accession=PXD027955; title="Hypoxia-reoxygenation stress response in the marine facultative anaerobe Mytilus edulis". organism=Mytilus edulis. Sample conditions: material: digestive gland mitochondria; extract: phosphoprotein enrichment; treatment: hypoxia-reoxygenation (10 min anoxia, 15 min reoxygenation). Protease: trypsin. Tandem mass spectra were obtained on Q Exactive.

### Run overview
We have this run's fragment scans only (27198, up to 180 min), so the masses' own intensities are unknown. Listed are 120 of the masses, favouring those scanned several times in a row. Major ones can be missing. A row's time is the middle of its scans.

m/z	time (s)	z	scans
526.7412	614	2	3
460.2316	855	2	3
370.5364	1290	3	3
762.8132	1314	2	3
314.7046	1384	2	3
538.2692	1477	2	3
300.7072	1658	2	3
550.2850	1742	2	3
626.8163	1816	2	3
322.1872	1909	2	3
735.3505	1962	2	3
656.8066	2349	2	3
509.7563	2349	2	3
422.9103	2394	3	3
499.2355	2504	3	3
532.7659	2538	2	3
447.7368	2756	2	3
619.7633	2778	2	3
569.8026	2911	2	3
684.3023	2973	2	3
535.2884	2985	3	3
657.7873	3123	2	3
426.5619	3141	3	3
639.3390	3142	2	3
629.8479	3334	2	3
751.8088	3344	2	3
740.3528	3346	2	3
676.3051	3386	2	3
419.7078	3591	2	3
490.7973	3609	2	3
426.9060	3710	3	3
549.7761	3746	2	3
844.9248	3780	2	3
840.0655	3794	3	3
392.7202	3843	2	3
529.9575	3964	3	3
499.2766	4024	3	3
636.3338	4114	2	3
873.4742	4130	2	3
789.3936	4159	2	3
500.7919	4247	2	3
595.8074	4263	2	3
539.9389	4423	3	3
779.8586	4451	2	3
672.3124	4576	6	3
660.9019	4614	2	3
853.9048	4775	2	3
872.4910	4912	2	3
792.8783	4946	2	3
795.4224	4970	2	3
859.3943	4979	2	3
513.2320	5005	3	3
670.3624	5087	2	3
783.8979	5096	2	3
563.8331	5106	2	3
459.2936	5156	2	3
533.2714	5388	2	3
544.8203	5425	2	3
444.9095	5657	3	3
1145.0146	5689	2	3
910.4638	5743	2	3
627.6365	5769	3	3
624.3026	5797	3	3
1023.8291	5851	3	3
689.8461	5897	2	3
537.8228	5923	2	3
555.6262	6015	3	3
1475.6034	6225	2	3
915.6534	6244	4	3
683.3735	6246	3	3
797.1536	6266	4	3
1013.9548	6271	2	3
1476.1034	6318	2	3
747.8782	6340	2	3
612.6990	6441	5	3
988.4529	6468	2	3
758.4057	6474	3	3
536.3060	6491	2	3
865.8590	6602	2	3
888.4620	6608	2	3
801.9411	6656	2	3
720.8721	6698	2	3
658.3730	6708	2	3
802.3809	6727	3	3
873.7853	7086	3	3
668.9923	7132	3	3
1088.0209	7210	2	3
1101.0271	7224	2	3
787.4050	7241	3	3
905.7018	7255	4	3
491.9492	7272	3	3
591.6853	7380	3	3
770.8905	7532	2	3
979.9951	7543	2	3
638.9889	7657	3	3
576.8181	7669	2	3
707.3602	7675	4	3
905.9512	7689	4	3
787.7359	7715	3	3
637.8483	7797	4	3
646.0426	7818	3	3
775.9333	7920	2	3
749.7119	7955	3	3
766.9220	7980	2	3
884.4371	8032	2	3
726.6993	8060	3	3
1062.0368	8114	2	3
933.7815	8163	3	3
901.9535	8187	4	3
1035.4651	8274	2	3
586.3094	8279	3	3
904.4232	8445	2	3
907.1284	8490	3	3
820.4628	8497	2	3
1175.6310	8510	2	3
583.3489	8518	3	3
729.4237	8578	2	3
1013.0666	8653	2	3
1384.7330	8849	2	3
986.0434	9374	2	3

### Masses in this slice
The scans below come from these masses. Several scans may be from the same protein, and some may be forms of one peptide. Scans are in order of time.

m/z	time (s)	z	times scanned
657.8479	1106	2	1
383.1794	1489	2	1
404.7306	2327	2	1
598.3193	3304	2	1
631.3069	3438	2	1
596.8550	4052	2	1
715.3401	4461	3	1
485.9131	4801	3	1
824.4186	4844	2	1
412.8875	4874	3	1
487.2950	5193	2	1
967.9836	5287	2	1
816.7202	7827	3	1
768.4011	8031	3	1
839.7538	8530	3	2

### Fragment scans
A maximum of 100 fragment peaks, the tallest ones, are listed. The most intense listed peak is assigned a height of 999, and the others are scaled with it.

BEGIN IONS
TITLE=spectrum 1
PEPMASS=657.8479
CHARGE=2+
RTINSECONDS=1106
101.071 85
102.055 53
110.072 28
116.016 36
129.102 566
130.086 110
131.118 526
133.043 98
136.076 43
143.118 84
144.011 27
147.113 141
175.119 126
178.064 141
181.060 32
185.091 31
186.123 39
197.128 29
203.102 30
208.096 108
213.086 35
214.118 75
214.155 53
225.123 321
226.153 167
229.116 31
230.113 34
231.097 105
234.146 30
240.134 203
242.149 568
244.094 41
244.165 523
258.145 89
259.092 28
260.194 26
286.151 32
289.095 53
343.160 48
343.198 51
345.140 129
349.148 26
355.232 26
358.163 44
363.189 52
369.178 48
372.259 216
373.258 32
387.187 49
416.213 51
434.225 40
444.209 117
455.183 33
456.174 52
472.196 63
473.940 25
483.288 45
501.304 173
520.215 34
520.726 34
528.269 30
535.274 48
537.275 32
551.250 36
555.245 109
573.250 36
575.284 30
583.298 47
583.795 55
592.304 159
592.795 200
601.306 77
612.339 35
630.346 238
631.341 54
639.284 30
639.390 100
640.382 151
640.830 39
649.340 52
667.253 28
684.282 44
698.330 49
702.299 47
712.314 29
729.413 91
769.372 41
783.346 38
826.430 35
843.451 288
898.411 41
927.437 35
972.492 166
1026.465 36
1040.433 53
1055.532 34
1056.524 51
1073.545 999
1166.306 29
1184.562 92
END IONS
Peak annotations:
147.11  y1
244.17  y2
372.26  y3
501.30  y4
630.35  y5
729.41  y6
843.45  y7
972.49  y8
1073.55  y9
537.28  y9^2
601.31  y10^2
242.15  b2
343.20  b3
129.10  y1-H2O
130.09  y1-NH3
226.15  y2-H2O
355.23  y3-NH3
483.29  y4-H2O
612.34  y5-H2O
826.43  y7-NH3
1055.53  y9-H2O
1056.52  y9-NH3
528.27  y9-H2O^2
1184.56  y10-NH3
592.30  y10-H2O^2
592.80  y10-NH3^2
225.12  b2-NH3
214.16  a2
649.34  p-NH3^2
186.12  NV-CO internal
203.10  TE-CO internal
213.09  TE-H2O internal
214.12  NV internal
229.12  VE internal
230.11  QT internal
231.10  TE internal
240.13  EK-H2O internal
244.09  EN internal
258.15  EK internal
259.09  EE internal
343.16  ENV internal
345.14  TEN internal
358.16  VEE internal
369.18  EEK-H2O internal
387.19  EEK internal
444.21  TENV internal
101.07  imm. Q
102.06  imm. E
Best candidate: IQTENVEEKPK
Reliability: near certain, 99%
Protein: Ubiquinone biosynthesis protein (MEDL_40798, A0A8S3TB03)

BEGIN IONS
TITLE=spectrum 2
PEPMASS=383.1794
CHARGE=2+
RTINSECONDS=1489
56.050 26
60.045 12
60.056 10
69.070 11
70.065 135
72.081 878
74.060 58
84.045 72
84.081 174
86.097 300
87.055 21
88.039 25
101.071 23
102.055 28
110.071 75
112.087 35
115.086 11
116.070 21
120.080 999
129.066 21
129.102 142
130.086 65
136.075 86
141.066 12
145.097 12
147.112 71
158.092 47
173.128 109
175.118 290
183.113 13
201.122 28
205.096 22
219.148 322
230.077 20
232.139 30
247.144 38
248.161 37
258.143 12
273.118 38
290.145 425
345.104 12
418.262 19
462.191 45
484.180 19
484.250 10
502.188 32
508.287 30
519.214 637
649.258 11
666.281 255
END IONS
Peak annotations:
175.12  y1
290.15  y2
462.19  y4
519.21  y5
666.28  y6
247.14  b2
158.09  y1-NH3
273.12  y2-NH3
502.19  y5-NH3
649.26  y6-NH3
219.15  a2
205.10  FG internal
230.08  GGD internal
345.10  GGDD internal
72.08  imm. V
88.04  imm. D
112.09  imm. R-NH3
120.08  imm. F
Best candidate: VFGGDDR
Reliability: near certain, 99%
Protein: hydroxyacylglutathione hydrolase (MEDL_20157, A0A8S3RCX3)

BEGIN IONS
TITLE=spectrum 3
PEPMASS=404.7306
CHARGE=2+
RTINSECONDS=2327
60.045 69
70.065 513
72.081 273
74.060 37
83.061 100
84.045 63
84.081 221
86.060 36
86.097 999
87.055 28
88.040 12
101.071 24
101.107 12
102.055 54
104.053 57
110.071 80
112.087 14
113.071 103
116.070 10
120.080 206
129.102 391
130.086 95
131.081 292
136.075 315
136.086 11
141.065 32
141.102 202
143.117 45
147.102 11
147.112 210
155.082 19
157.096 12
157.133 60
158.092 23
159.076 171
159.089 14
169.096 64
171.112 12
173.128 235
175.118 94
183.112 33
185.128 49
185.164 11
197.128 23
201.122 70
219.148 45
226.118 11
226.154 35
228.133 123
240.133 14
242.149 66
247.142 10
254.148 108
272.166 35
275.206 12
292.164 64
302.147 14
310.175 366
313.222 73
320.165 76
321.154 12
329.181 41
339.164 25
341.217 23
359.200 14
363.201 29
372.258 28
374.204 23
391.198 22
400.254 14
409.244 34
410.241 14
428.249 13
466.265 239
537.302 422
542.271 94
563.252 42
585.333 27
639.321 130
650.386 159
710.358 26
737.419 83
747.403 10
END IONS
Peak annotations:
147.11  y1
310.18  y2
409.24  y3
466.27  y4
537.30  y5
650.39  y6
737.42  y7
159.08  b2
129.10  y1-H2O
130.09  y1-NH3
292.16  y2-H2O
141.07  b2-H2O
254.15  b3-H2O
131.08  a2
157.10  GV internal
157.13  LA-CO internal
173.13  SL-CO internal
183.11  SL-H2O internal
185.13  LA internal
201.12  SL internal
228.13  AGV internal
242.15  LAG internal
329.18  SLAG internal
341.22  LAGV internal
391.20  AGVY internal
60.05  imm. S
72.08  imm. V
84.08  imm. K-NH3
86.10  imm. L/I
101.11  imm. K
136.08  imm. Y
Best candidate: ASLAGVYK
Reliability: near certain, 99%
Protein: Ubiquinone biosynthesis protein (MEDL_40798, A0A8S3TB03)

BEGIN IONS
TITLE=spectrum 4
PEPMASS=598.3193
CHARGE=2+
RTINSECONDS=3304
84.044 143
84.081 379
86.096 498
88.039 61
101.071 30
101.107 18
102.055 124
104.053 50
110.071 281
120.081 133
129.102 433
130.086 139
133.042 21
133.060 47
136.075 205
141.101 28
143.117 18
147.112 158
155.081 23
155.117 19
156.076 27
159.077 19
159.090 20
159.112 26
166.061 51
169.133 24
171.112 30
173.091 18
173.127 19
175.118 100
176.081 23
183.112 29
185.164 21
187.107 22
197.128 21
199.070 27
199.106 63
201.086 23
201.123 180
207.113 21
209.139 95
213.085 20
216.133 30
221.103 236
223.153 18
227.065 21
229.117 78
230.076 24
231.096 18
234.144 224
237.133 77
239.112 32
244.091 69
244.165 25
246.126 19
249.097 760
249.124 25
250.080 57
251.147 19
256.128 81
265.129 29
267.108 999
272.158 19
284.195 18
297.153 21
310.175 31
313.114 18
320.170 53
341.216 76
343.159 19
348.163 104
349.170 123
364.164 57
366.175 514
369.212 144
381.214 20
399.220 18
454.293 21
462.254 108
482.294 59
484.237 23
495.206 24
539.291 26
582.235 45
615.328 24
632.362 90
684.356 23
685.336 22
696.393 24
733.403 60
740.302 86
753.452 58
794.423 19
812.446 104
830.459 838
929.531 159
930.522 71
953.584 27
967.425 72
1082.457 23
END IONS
Peak annotations:
147.11  y1
234.14  y2
349.17  y3
462.25  y4
632.36  y6
733.40  y7
830.46  y8
929.53  y9
267.11  b2
366.18  b3
129.10  y1-H2O
130.09  y1-NH3
216.13  y2-H2O
615.33  y6-NH3
812.45  y8-H2O
249.10  b2-H2O
348.16  b3-H2O
102.06  a1
239.11  a2
143.12  GL-CO internal
159.08  TG internal
169.13  VP-CO internal
171.11  GL internal
197.13  VP internal
199.11  PT internal
201.12  LD-CO internal
209.14  HV-CO internal
229.12  LD internal
237.13  HV internal
256.13  PTG internal
272.16  TGL internal
284.20  GLL internal
369.21  PTGL internal
399.22  GLLD internal
482.29  PTGLL internal
84.04  imm. E-H2O
84.08  imm. K-NH3
86.10  imm. L/I
88.04  imm. D
101.11  imm. K
110.07  imm. H
Best candidate: EHVPTGLLDSK
Reliability: near certain, 99%
Protein: TROVE2 (MEDL_36844, A0A8S3SZ51)

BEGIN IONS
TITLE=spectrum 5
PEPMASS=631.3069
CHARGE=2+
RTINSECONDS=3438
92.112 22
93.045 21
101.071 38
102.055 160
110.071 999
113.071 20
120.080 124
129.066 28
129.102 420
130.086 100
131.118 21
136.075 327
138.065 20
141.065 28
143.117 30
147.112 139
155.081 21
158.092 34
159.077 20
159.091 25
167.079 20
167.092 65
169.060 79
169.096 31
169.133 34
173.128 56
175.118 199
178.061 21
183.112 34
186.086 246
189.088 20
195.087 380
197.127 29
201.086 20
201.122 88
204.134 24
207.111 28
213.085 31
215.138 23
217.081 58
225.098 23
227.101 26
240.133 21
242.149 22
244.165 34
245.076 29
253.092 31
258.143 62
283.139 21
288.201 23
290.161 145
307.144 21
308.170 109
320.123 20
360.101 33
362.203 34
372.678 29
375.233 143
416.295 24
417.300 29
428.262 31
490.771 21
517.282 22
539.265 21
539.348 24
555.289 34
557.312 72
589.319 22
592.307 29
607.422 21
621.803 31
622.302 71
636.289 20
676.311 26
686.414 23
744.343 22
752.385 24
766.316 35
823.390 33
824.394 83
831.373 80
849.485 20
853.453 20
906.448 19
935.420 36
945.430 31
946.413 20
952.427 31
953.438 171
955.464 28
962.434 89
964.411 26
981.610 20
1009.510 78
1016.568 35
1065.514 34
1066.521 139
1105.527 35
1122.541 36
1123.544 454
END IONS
Peak annotations: no assignments
Best candidate: unknown

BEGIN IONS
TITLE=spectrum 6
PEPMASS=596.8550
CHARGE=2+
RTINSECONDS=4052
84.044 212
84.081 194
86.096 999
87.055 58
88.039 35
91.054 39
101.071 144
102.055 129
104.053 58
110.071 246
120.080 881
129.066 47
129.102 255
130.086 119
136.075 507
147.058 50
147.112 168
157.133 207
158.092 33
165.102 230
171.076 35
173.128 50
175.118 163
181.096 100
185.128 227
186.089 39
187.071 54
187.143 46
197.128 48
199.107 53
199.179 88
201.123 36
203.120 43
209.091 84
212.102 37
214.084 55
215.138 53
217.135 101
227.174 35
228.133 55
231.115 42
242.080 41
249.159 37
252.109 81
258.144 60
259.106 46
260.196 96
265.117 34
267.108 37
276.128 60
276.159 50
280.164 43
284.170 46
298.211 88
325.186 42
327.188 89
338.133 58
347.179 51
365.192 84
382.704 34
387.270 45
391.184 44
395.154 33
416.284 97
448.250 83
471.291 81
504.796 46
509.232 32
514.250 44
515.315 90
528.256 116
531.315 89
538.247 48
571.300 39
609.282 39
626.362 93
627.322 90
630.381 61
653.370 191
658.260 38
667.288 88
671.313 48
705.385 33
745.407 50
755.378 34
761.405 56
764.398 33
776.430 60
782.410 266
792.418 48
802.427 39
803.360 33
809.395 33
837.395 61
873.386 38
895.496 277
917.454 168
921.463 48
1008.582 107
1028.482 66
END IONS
Peak annotations:
175.12  y1
387.27  y3
653.37  y5
327.19  y5^2
782.41  y6
895.50  y7
448.25  y7^2
1008.58  y8
504.80  y8^2
185.13  b2
298.21  b3
158.09  y1-NH3
764.40  y6-H2O
382.70  y6-H2O^2
157.13  a2
509.23  IEHE internal
84.04  imm. E-H2O
86.10  imm. L/I
102.06  imm. E
110.07  imm. H
Best candidate: ALIIEHELVR
Reliability: near certain, 99%
Protein: TROVE2 (MEDL_36844, A0A8S3SZ51)
Apparently also in the isolation window: FQDGDVDGVIK (2+), giving y1 147.11, y2 260.20, y4 416.28, y5 531.32, y6 630.38, y7 745.41, y8 802.43, y9 917.45

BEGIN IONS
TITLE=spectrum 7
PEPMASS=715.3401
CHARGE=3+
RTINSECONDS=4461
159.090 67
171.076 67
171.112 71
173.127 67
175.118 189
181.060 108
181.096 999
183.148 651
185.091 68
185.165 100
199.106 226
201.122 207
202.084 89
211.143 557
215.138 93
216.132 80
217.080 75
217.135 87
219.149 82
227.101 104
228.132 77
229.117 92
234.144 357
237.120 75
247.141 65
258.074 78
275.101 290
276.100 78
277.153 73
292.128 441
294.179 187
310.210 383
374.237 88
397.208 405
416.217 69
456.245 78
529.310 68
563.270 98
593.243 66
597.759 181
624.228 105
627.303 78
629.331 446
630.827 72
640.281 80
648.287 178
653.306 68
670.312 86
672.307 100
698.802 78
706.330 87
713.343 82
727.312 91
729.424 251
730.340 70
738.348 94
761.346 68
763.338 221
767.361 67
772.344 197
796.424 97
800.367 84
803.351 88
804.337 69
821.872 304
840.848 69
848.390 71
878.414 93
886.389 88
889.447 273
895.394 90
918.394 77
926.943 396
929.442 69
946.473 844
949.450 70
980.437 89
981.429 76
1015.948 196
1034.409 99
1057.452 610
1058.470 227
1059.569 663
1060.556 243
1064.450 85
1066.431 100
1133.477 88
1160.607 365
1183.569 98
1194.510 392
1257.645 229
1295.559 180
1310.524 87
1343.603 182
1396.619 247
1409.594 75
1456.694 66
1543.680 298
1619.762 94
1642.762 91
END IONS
Peak annotations:
234.14  y2
397.21  y3
199.11  y3^2
670.31  y5
886.39  y7
1057.45  y9
1194.51  y10
597.76  y10^2
1295.56  y11
648.29  y11^2
1396.62  y12
698.80  y12^2
1543.68  y13
772.34  y13^2
1642.76  y14
821.87  y14^2
878.41  y15^2
926.94  y16^2
292.13  b2
216.13  y2-H2O
653.31  y5-NH3
763.34  y13-H2O^2
275.10  b2-NH3
1456.69  b13-H2O
310.21  PIV internal
Best candidate: YQPIVFTTHGNSEC[Carbamidomethyl]IYSK
Reliability: near certain, 99%
Protein: COR domain-containing protein (MEDL_15108, A0A8S3QZY8)

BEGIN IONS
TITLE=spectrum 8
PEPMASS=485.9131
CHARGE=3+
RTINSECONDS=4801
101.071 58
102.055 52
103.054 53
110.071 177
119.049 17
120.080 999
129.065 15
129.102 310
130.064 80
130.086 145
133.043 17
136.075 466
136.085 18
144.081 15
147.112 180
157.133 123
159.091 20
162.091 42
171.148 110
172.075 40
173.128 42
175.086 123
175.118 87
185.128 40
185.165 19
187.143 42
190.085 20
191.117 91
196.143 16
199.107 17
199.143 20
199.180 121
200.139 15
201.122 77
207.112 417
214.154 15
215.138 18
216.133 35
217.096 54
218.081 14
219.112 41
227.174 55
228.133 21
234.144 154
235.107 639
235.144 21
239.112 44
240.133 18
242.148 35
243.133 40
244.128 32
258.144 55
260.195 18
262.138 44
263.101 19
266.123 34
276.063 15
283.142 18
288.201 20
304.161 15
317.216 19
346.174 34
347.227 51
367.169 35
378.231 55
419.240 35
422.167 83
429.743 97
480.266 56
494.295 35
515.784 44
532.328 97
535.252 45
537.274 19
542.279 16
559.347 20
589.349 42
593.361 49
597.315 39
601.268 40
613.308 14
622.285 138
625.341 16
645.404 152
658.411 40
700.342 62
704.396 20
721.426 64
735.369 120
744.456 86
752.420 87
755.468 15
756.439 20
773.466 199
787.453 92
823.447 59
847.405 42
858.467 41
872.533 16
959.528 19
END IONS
Peak annotations:
147.11  y1
234.14  y2
347.23  y3
494.30  y4
593.36  y5
721.43  y6
429.74  y7^2
959.53  y8
480.27  y8^2
515.78  y9^2
597.32  y10^2
263.10  b2
129.10  y1-H2O
130.09  y1-NH3
216.13  y2-H2O
704.40  y6-NH3
235.11  a2
173.13  LS-CO internal
200.14  QV-CO internal
201.12  LS internal
228.13  QV internal
239.11  TH internal
266.12  HQ internal
367.17  THQ internal
101.07  imm. Q
110.07  imm. H
120.08  imm. F
136.08  imm. Y
Best candidate: DFYATHQVFLSK
Reliability: near certain, 99%
Protein: a variant or close relative of COR domain-containing protein (MEDL_15108, A0A8S3QZY8)

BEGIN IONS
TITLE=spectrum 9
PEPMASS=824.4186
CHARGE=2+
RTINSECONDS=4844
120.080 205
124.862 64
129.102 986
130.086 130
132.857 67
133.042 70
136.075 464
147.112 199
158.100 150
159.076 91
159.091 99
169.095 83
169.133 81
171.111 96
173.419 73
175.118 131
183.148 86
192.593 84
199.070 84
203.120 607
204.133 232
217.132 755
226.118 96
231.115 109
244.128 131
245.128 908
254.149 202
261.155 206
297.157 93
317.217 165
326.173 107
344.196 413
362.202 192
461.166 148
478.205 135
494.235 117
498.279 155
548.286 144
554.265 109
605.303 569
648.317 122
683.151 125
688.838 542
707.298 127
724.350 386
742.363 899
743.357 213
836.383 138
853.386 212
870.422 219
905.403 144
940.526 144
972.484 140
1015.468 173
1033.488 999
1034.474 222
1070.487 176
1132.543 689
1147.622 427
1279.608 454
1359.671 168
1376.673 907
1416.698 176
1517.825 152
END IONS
Peak annotations:
147.11  y1
261.16  y2
362.20  y3
548.29  y4
605.30  y5
742.36  y6
870.42  y7
1033.49  y8
1132.54  y9
1279.61  y10
1376.67  y11
688.84  y11^2
159.08  b2
129.10  y1-H2O
130.09  y1-NH3
244.13  y2-NH3
344.20  y3-H2O
724.35  y6-H2O
853.39  y7-NH3
1015.47  y8-H2O
254.15  b3-H2O
217.13  PF-CO internal
245.13  PF internal
120.08  imm. F
136.08  imm. Y
159.09  imm. W
Best candidate: ASLPFVYQHGWTNK
Reliability: near certain, 99%
Protein: Ubiquinone biosynthesis protein (MEDL_40798, A0A8S3TB03)

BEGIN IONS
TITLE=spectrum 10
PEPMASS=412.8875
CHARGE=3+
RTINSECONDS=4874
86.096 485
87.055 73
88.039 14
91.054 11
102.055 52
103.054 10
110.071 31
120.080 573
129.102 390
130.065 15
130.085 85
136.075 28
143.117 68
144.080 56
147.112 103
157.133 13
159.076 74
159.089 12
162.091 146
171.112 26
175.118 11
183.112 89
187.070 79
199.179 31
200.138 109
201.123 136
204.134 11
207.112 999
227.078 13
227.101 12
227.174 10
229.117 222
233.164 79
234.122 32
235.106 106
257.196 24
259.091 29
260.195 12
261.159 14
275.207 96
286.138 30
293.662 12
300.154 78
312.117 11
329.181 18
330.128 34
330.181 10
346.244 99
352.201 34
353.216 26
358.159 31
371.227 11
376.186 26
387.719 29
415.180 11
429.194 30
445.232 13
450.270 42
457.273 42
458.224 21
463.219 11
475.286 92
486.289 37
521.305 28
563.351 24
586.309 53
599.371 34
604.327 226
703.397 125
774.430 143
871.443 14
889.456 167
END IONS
Peak annotations:
147.11  y1
275.21  y2
346.24  y3
475.29  y4
604.33  y5
703.40  y6
352.20  y6^2
774.43  y7
387.72  y7^2
889.46  y8
445.23  y8^2
235.11  b2
463.22  b4
129.10  y1-H2O
130.09  y1-NH3
257.20  y2-H2O
457.27  y4-H2O
293.66  y5-H2O^2
871.44  y8-H2O
330.18  b3-H2O
207.11  a2
143.12  AV-CO internal
159.08  DA-CO internal
171.11  AV internal
187.07  DA internal
200.14  AK internal
201.12  LD-CO internal
229.12  LD internal
233.16  FL-CO internal
259.09  EE internal
261.16  FL internal
286.14  DAV internal
300.15  LDA internal
312.12  EEA-H2O internal
329.18  EAK internal
330.13  EEA internal
358.16  VEE internal
376.19  FLD internal
415.18  DAVE internal
429.19  AVEE internal
458.22  EEAK internal
86.10  imm. L/I
88.04  imm. D
102.06  imm. E
120.08  imm. F
Best candidate: SFLDAVEEAKK
Reliability: near certain, 99%
Protein: TROVE2 (MEDL_36844, A0A8S3SZ51)

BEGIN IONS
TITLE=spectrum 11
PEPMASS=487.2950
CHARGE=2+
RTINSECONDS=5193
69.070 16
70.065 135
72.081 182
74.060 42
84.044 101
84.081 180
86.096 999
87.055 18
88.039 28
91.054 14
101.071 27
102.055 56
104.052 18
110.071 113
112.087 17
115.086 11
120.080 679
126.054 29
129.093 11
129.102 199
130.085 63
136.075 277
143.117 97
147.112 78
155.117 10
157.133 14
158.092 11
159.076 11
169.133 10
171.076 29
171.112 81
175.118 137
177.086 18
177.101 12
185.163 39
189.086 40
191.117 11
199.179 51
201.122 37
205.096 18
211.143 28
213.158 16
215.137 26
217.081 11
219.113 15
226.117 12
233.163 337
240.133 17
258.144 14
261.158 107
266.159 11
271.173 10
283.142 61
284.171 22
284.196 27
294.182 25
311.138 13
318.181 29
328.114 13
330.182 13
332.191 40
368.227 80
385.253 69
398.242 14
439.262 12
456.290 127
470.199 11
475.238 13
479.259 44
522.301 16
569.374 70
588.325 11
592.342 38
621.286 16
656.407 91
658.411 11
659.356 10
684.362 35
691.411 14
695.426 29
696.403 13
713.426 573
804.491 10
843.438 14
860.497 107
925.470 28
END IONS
Peak annotations:
175.12  y1
385.25  y3
456.29  y4
569.37  y5
656.41  y6
713.43  y7
860.50  y8
261.16  b2
318.18  b3
158.09  y1-NH3
271.17  y2-NH3
368.23  y3-NH3
439.26  y4-NH3
695.43  y7-H2O
696.40  y7-NH3
233.16  a2
177.10  FG-CO internal
201.12  SL internal
205.10  FG internal
211.14  PL internal
240.13  GSL-H2O internal
258.14  GSL internal
70.07  imm. P
86.10  imm. L/I
112.09  imm. R-NH3
120.08  imm. F
Best candidate: LFGSLAPLR
Reliability: near certain, 99%
Protein: PDP (MEDL_41820, A0A8S3TDB7)

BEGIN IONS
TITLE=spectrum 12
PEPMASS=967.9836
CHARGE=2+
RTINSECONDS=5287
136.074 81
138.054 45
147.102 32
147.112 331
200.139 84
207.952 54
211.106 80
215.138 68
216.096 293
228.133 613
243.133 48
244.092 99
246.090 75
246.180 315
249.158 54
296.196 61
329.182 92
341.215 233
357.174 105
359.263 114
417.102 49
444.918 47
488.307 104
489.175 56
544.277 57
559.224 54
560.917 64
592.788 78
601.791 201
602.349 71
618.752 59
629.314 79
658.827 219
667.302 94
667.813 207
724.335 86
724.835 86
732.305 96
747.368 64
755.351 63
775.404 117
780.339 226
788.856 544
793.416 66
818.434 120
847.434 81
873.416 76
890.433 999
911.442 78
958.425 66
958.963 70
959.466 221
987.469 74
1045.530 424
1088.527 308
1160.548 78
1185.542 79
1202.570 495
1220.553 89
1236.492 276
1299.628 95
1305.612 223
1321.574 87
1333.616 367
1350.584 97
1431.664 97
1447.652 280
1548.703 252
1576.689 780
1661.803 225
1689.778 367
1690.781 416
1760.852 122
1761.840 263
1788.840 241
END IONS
Peak annotations:
147.11  y1
246.18  y2
359.26  y3
488.31  y4
602.35  y5
847.43  y7
1045.53  y9
1160.55  y10
658.83  y11^2
1431.66  y12
911.44  y15^2
228.13  b2
341.22  b3
775.40  b6
890.43  b7
987.47  b8
1088.53  b9
1202.57  b10
601.79  b10^2
1333.62  b11
667.30  b11^2
1447.65  b12
724.34  b12^2
1576.69  b13
788.86  b13^2
1689.78  b14
1788.84  b15
1299.63  y11-NH3
1690.78  y14-NH3
211.11  b2-NH3
873.42  b7-NH3
1185.54  b10-NH3
592.79  b10-H2O^2
780.34  b13-NH3^2
200.14  a2
1305.61  a11
1548.70  a13
1760.85  a15
958.96  p-H2O^2
959.47  p-NH3^2
215.14  EL-CO internal
216.10  TN internal
243.13  EL internal
244.09  NE internal
246.09  NM internal
357.17  NEL internal
489.18  NMNE internal
136.07  imm. Y
724.84  b12^2 13C
Best candidate: INLYDRDPTNMNELVK
Reliability: near certain, 99%
Protein: CAV3 (MEDL_66556, A0A8S3VEB4)

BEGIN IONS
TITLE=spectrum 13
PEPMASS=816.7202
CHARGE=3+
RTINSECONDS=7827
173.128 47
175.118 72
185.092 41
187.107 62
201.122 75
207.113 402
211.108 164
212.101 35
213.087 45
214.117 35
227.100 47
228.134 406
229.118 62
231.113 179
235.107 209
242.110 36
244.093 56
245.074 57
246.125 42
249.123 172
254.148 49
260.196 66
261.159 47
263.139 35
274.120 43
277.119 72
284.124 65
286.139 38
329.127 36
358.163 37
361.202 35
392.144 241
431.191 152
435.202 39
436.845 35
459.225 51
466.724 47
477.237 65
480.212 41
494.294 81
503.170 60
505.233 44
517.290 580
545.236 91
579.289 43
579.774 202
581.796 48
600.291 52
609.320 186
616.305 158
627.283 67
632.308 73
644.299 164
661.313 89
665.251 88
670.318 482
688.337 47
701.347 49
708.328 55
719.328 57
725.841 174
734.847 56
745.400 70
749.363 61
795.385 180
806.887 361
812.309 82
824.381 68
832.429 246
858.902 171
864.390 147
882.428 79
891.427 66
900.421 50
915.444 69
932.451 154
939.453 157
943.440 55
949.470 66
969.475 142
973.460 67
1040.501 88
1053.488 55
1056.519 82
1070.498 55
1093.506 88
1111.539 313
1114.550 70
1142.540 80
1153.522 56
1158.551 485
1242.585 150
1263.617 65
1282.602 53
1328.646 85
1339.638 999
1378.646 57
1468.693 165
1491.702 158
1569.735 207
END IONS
Peak annotations:
175.12  y1
361.20  y2
517.29  y4
632.31  y5
745.40  y6
832.43  y7
969.48  y8
1056.52  y9
1242.59  y11
1339.64  y12
670.32  y12^2
1468.69  y13
734.85  y13^2
1569.74  y14
858.90  y15^2
915.44  y16^2
228.13  b2
661.31  y12-H2O^2
725.84  y13-H2O^2
211.11  b2-NH3
900.42  b16-NH3^2
284.12  PEG internal
286.14  IDG internal
358.16  EDL internal
392.14  FED internal
477.24  DLFT internal
505.23  FEDL internal
Best candidate: VQFEDLFTEPEGSHSIDGVWR
Reliability: near certain, 99%
Protein: CAV3 (MEDL_66556, A0A8S3VEB4)

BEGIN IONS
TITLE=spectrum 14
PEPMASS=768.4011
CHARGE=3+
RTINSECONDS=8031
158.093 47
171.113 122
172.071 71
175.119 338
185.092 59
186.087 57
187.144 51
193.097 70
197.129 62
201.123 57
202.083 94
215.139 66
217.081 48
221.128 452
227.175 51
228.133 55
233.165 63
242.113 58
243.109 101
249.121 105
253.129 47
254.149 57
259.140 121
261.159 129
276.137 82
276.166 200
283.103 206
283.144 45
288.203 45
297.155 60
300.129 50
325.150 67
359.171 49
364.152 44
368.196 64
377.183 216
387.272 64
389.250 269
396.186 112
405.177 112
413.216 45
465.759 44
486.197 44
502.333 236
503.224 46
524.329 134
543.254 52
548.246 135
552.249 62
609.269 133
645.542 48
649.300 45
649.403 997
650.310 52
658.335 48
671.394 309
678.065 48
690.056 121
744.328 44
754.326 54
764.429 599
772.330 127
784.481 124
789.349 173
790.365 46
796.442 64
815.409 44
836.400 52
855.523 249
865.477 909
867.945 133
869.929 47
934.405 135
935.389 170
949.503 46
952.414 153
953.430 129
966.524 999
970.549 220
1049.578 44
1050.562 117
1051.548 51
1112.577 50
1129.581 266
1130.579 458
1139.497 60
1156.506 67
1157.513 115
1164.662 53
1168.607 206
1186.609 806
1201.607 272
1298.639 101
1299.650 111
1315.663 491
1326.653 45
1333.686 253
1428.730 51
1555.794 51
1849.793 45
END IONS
Peak annotations:
175.12  y1
288.20  y2
387.27  y3
524.33  y4
671.39  y5
784.48  y6
855.52  y7
970.55  y8
1130.58  y9
1201.61  y10
1315.66  y11
658.34  y11^2
1428.73  y12
815.41  y14^2
171.11  b2
228.13  b3
413.22  b5
158.09  y1-NH3
1112.58  y9-H2O
1298.64  y11-NH3
325.15  b4-NH3
396.19  b5-NH3
543.25  b6-NH3
243.11  GNA internal
1299.65  y11-NH3 13C
Best candidate: GLGNAFLSNINAC[Carbamidomethyl]DAIFHVIR with an M+1 precursor
Reliability: near certain, 99%
Protein: Obg-like ATPase 1 (MEDL_55039, A0A8S3UGN8)

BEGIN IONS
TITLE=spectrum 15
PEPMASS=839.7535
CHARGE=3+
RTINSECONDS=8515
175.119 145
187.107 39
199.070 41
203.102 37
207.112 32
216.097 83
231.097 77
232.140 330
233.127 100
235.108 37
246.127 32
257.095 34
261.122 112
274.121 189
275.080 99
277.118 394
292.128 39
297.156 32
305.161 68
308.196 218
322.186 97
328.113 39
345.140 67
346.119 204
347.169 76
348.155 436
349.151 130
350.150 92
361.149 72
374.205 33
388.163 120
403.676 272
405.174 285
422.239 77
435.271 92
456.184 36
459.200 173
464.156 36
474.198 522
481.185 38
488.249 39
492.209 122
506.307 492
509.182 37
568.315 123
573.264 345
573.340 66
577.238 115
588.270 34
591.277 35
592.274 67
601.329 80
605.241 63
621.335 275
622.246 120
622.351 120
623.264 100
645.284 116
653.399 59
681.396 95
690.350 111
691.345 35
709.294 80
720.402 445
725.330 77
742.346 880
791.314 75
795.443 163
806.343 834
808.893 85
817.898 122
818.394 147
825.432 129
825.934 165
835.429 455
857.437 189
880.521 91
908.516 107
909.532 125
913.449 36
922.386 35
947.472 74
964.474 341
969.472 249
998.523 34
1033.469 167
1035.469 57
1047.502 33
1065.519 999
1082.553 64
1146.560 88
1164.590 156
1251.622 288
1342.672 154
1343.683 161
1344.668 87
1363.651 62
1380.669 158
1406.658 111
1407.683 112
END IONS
Peak annotations:
175.12  y1
232.14  y2
347.17  y3
709.29  y7
806.34  y8
403.68  y8^2
1033.47  y11
1146.56  y12
1406.66  y14
857.44  y17^2
277.12  b2
348.16  b3
405.17  b4
492.21  b5
591.28  b6
690.35  b7
216.10  y4-NH3^2
577.24  y5-H2O
588.27  y6-CH4SO
742.35  y8-CH4SO
969.47  y11-CH4SO
1082.55  y12-CH4SO
1342.67  y14-CH4SO
825.43  y17-CH4SO^2
474.20  b5-H2O
573.26  b6-H2O
292.13  YAG internal
308.20  PPL internal
374.21  LPY internal
422.24  NPPL internal
488.25  PYIGG internal
568.32  PPLPY internal
601.33  PYIGGI internal
681.40  PPLPYI internal
825.93  y17-CH4SO^2 13C
1343.68  y14-CH4SO 13C
Best candidate: [Acetyl]-AYAGSVVNPPLPYIGGIPGGM[Oxidation]TDGR
Reliability: near certain, 99%
Protein: Galectin (MEDL_52989, A0A8S3UEL1)

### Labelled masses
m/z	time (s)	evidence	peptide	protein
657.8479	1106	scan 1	IQTENVEEKPK	Ubiquinone biosynthesis protein (A0A8S3TB03)
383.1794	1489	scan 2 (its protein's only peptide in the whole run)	VFGGDDR	hydroxyacylglutathione hydrolase (A0A8S3RCX3) (rests on one peptide)
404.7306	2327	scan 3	ASLAGVYK	Ubiquinone biosynthesis protein (A0A8S3TB03)
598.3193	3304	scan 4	EHVPTGLLDSK	TROVE2 (A0A8S3SZ51)
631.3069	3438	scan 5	unknown	-
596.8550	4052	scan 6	ALIIEHELVR	TROVE2 (A0A8S3SZ51)
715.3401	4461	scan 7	YQPIVFTTHGNSEC[Carbamidomethyl]IYSK	COR domain-containing protein (A0A8S3QZY8)
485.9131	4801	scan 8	DFYATHQVFLSK	a variant or close relative of COR domain-containing protein (A0A8S3QZY8)
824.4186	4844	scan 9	ASLPFVYQHGWTNK	Ubiquinone biosynthesis protein (A0A8S3TB03)
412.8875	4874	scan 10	SFLDAVEEAKK	TROVE2 (A0A8S3SZ51)
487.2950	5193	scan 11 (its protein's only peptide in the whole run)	LFGSLAPLR	PDP (A0A8S3TDB7) (rests on one peptide)
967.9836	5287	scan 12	INLYDRDPTNMNELVK	CAV3 (A0A8S3VEB4)
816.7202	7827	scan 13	VQFEDLFTEPEGSHSIDGVWR	CAV3 (A0A8S3VEB4)
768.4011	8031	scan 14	GLGNAFLSNINAC[Carbamidomethyl]DAIFHVIR with an M+1 precursor	Obg-like ATPase 1 (A0A8S3UGN8)
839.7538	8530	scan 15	[Acetyl]-AYAGSVVNPPLPYIGGIPGGM[Oxidation]TDGR	Galectin (A0A8S3UEL1)

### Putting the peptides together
- Scans 1, 3 and 9: 3 peptides of Ubiquinone biosynthesis protein (MEDL_40798, A0A8S3TB03). These scans cover residues 57-70, 114-124 and 192-199 of its 238 residues.
- Scans 4, 6 and 10: 3 peptides of TROVE2 (MEDL_36844, A0A8S3SZ51). These scans cover residues 162-172 and 183-203 of its 477 residues.
- Scans 7 and 8: 2 peptides of COR domain-containing protein (MEDL_15108, A0A8S3QZY8) or of its close relatives.
- Scans 12 and 13: 2 peptides of CAV3 (MEDL_66556, A0A8S3VEB4). These scans cover residues 59-74 and 208-228 of its 279 residues.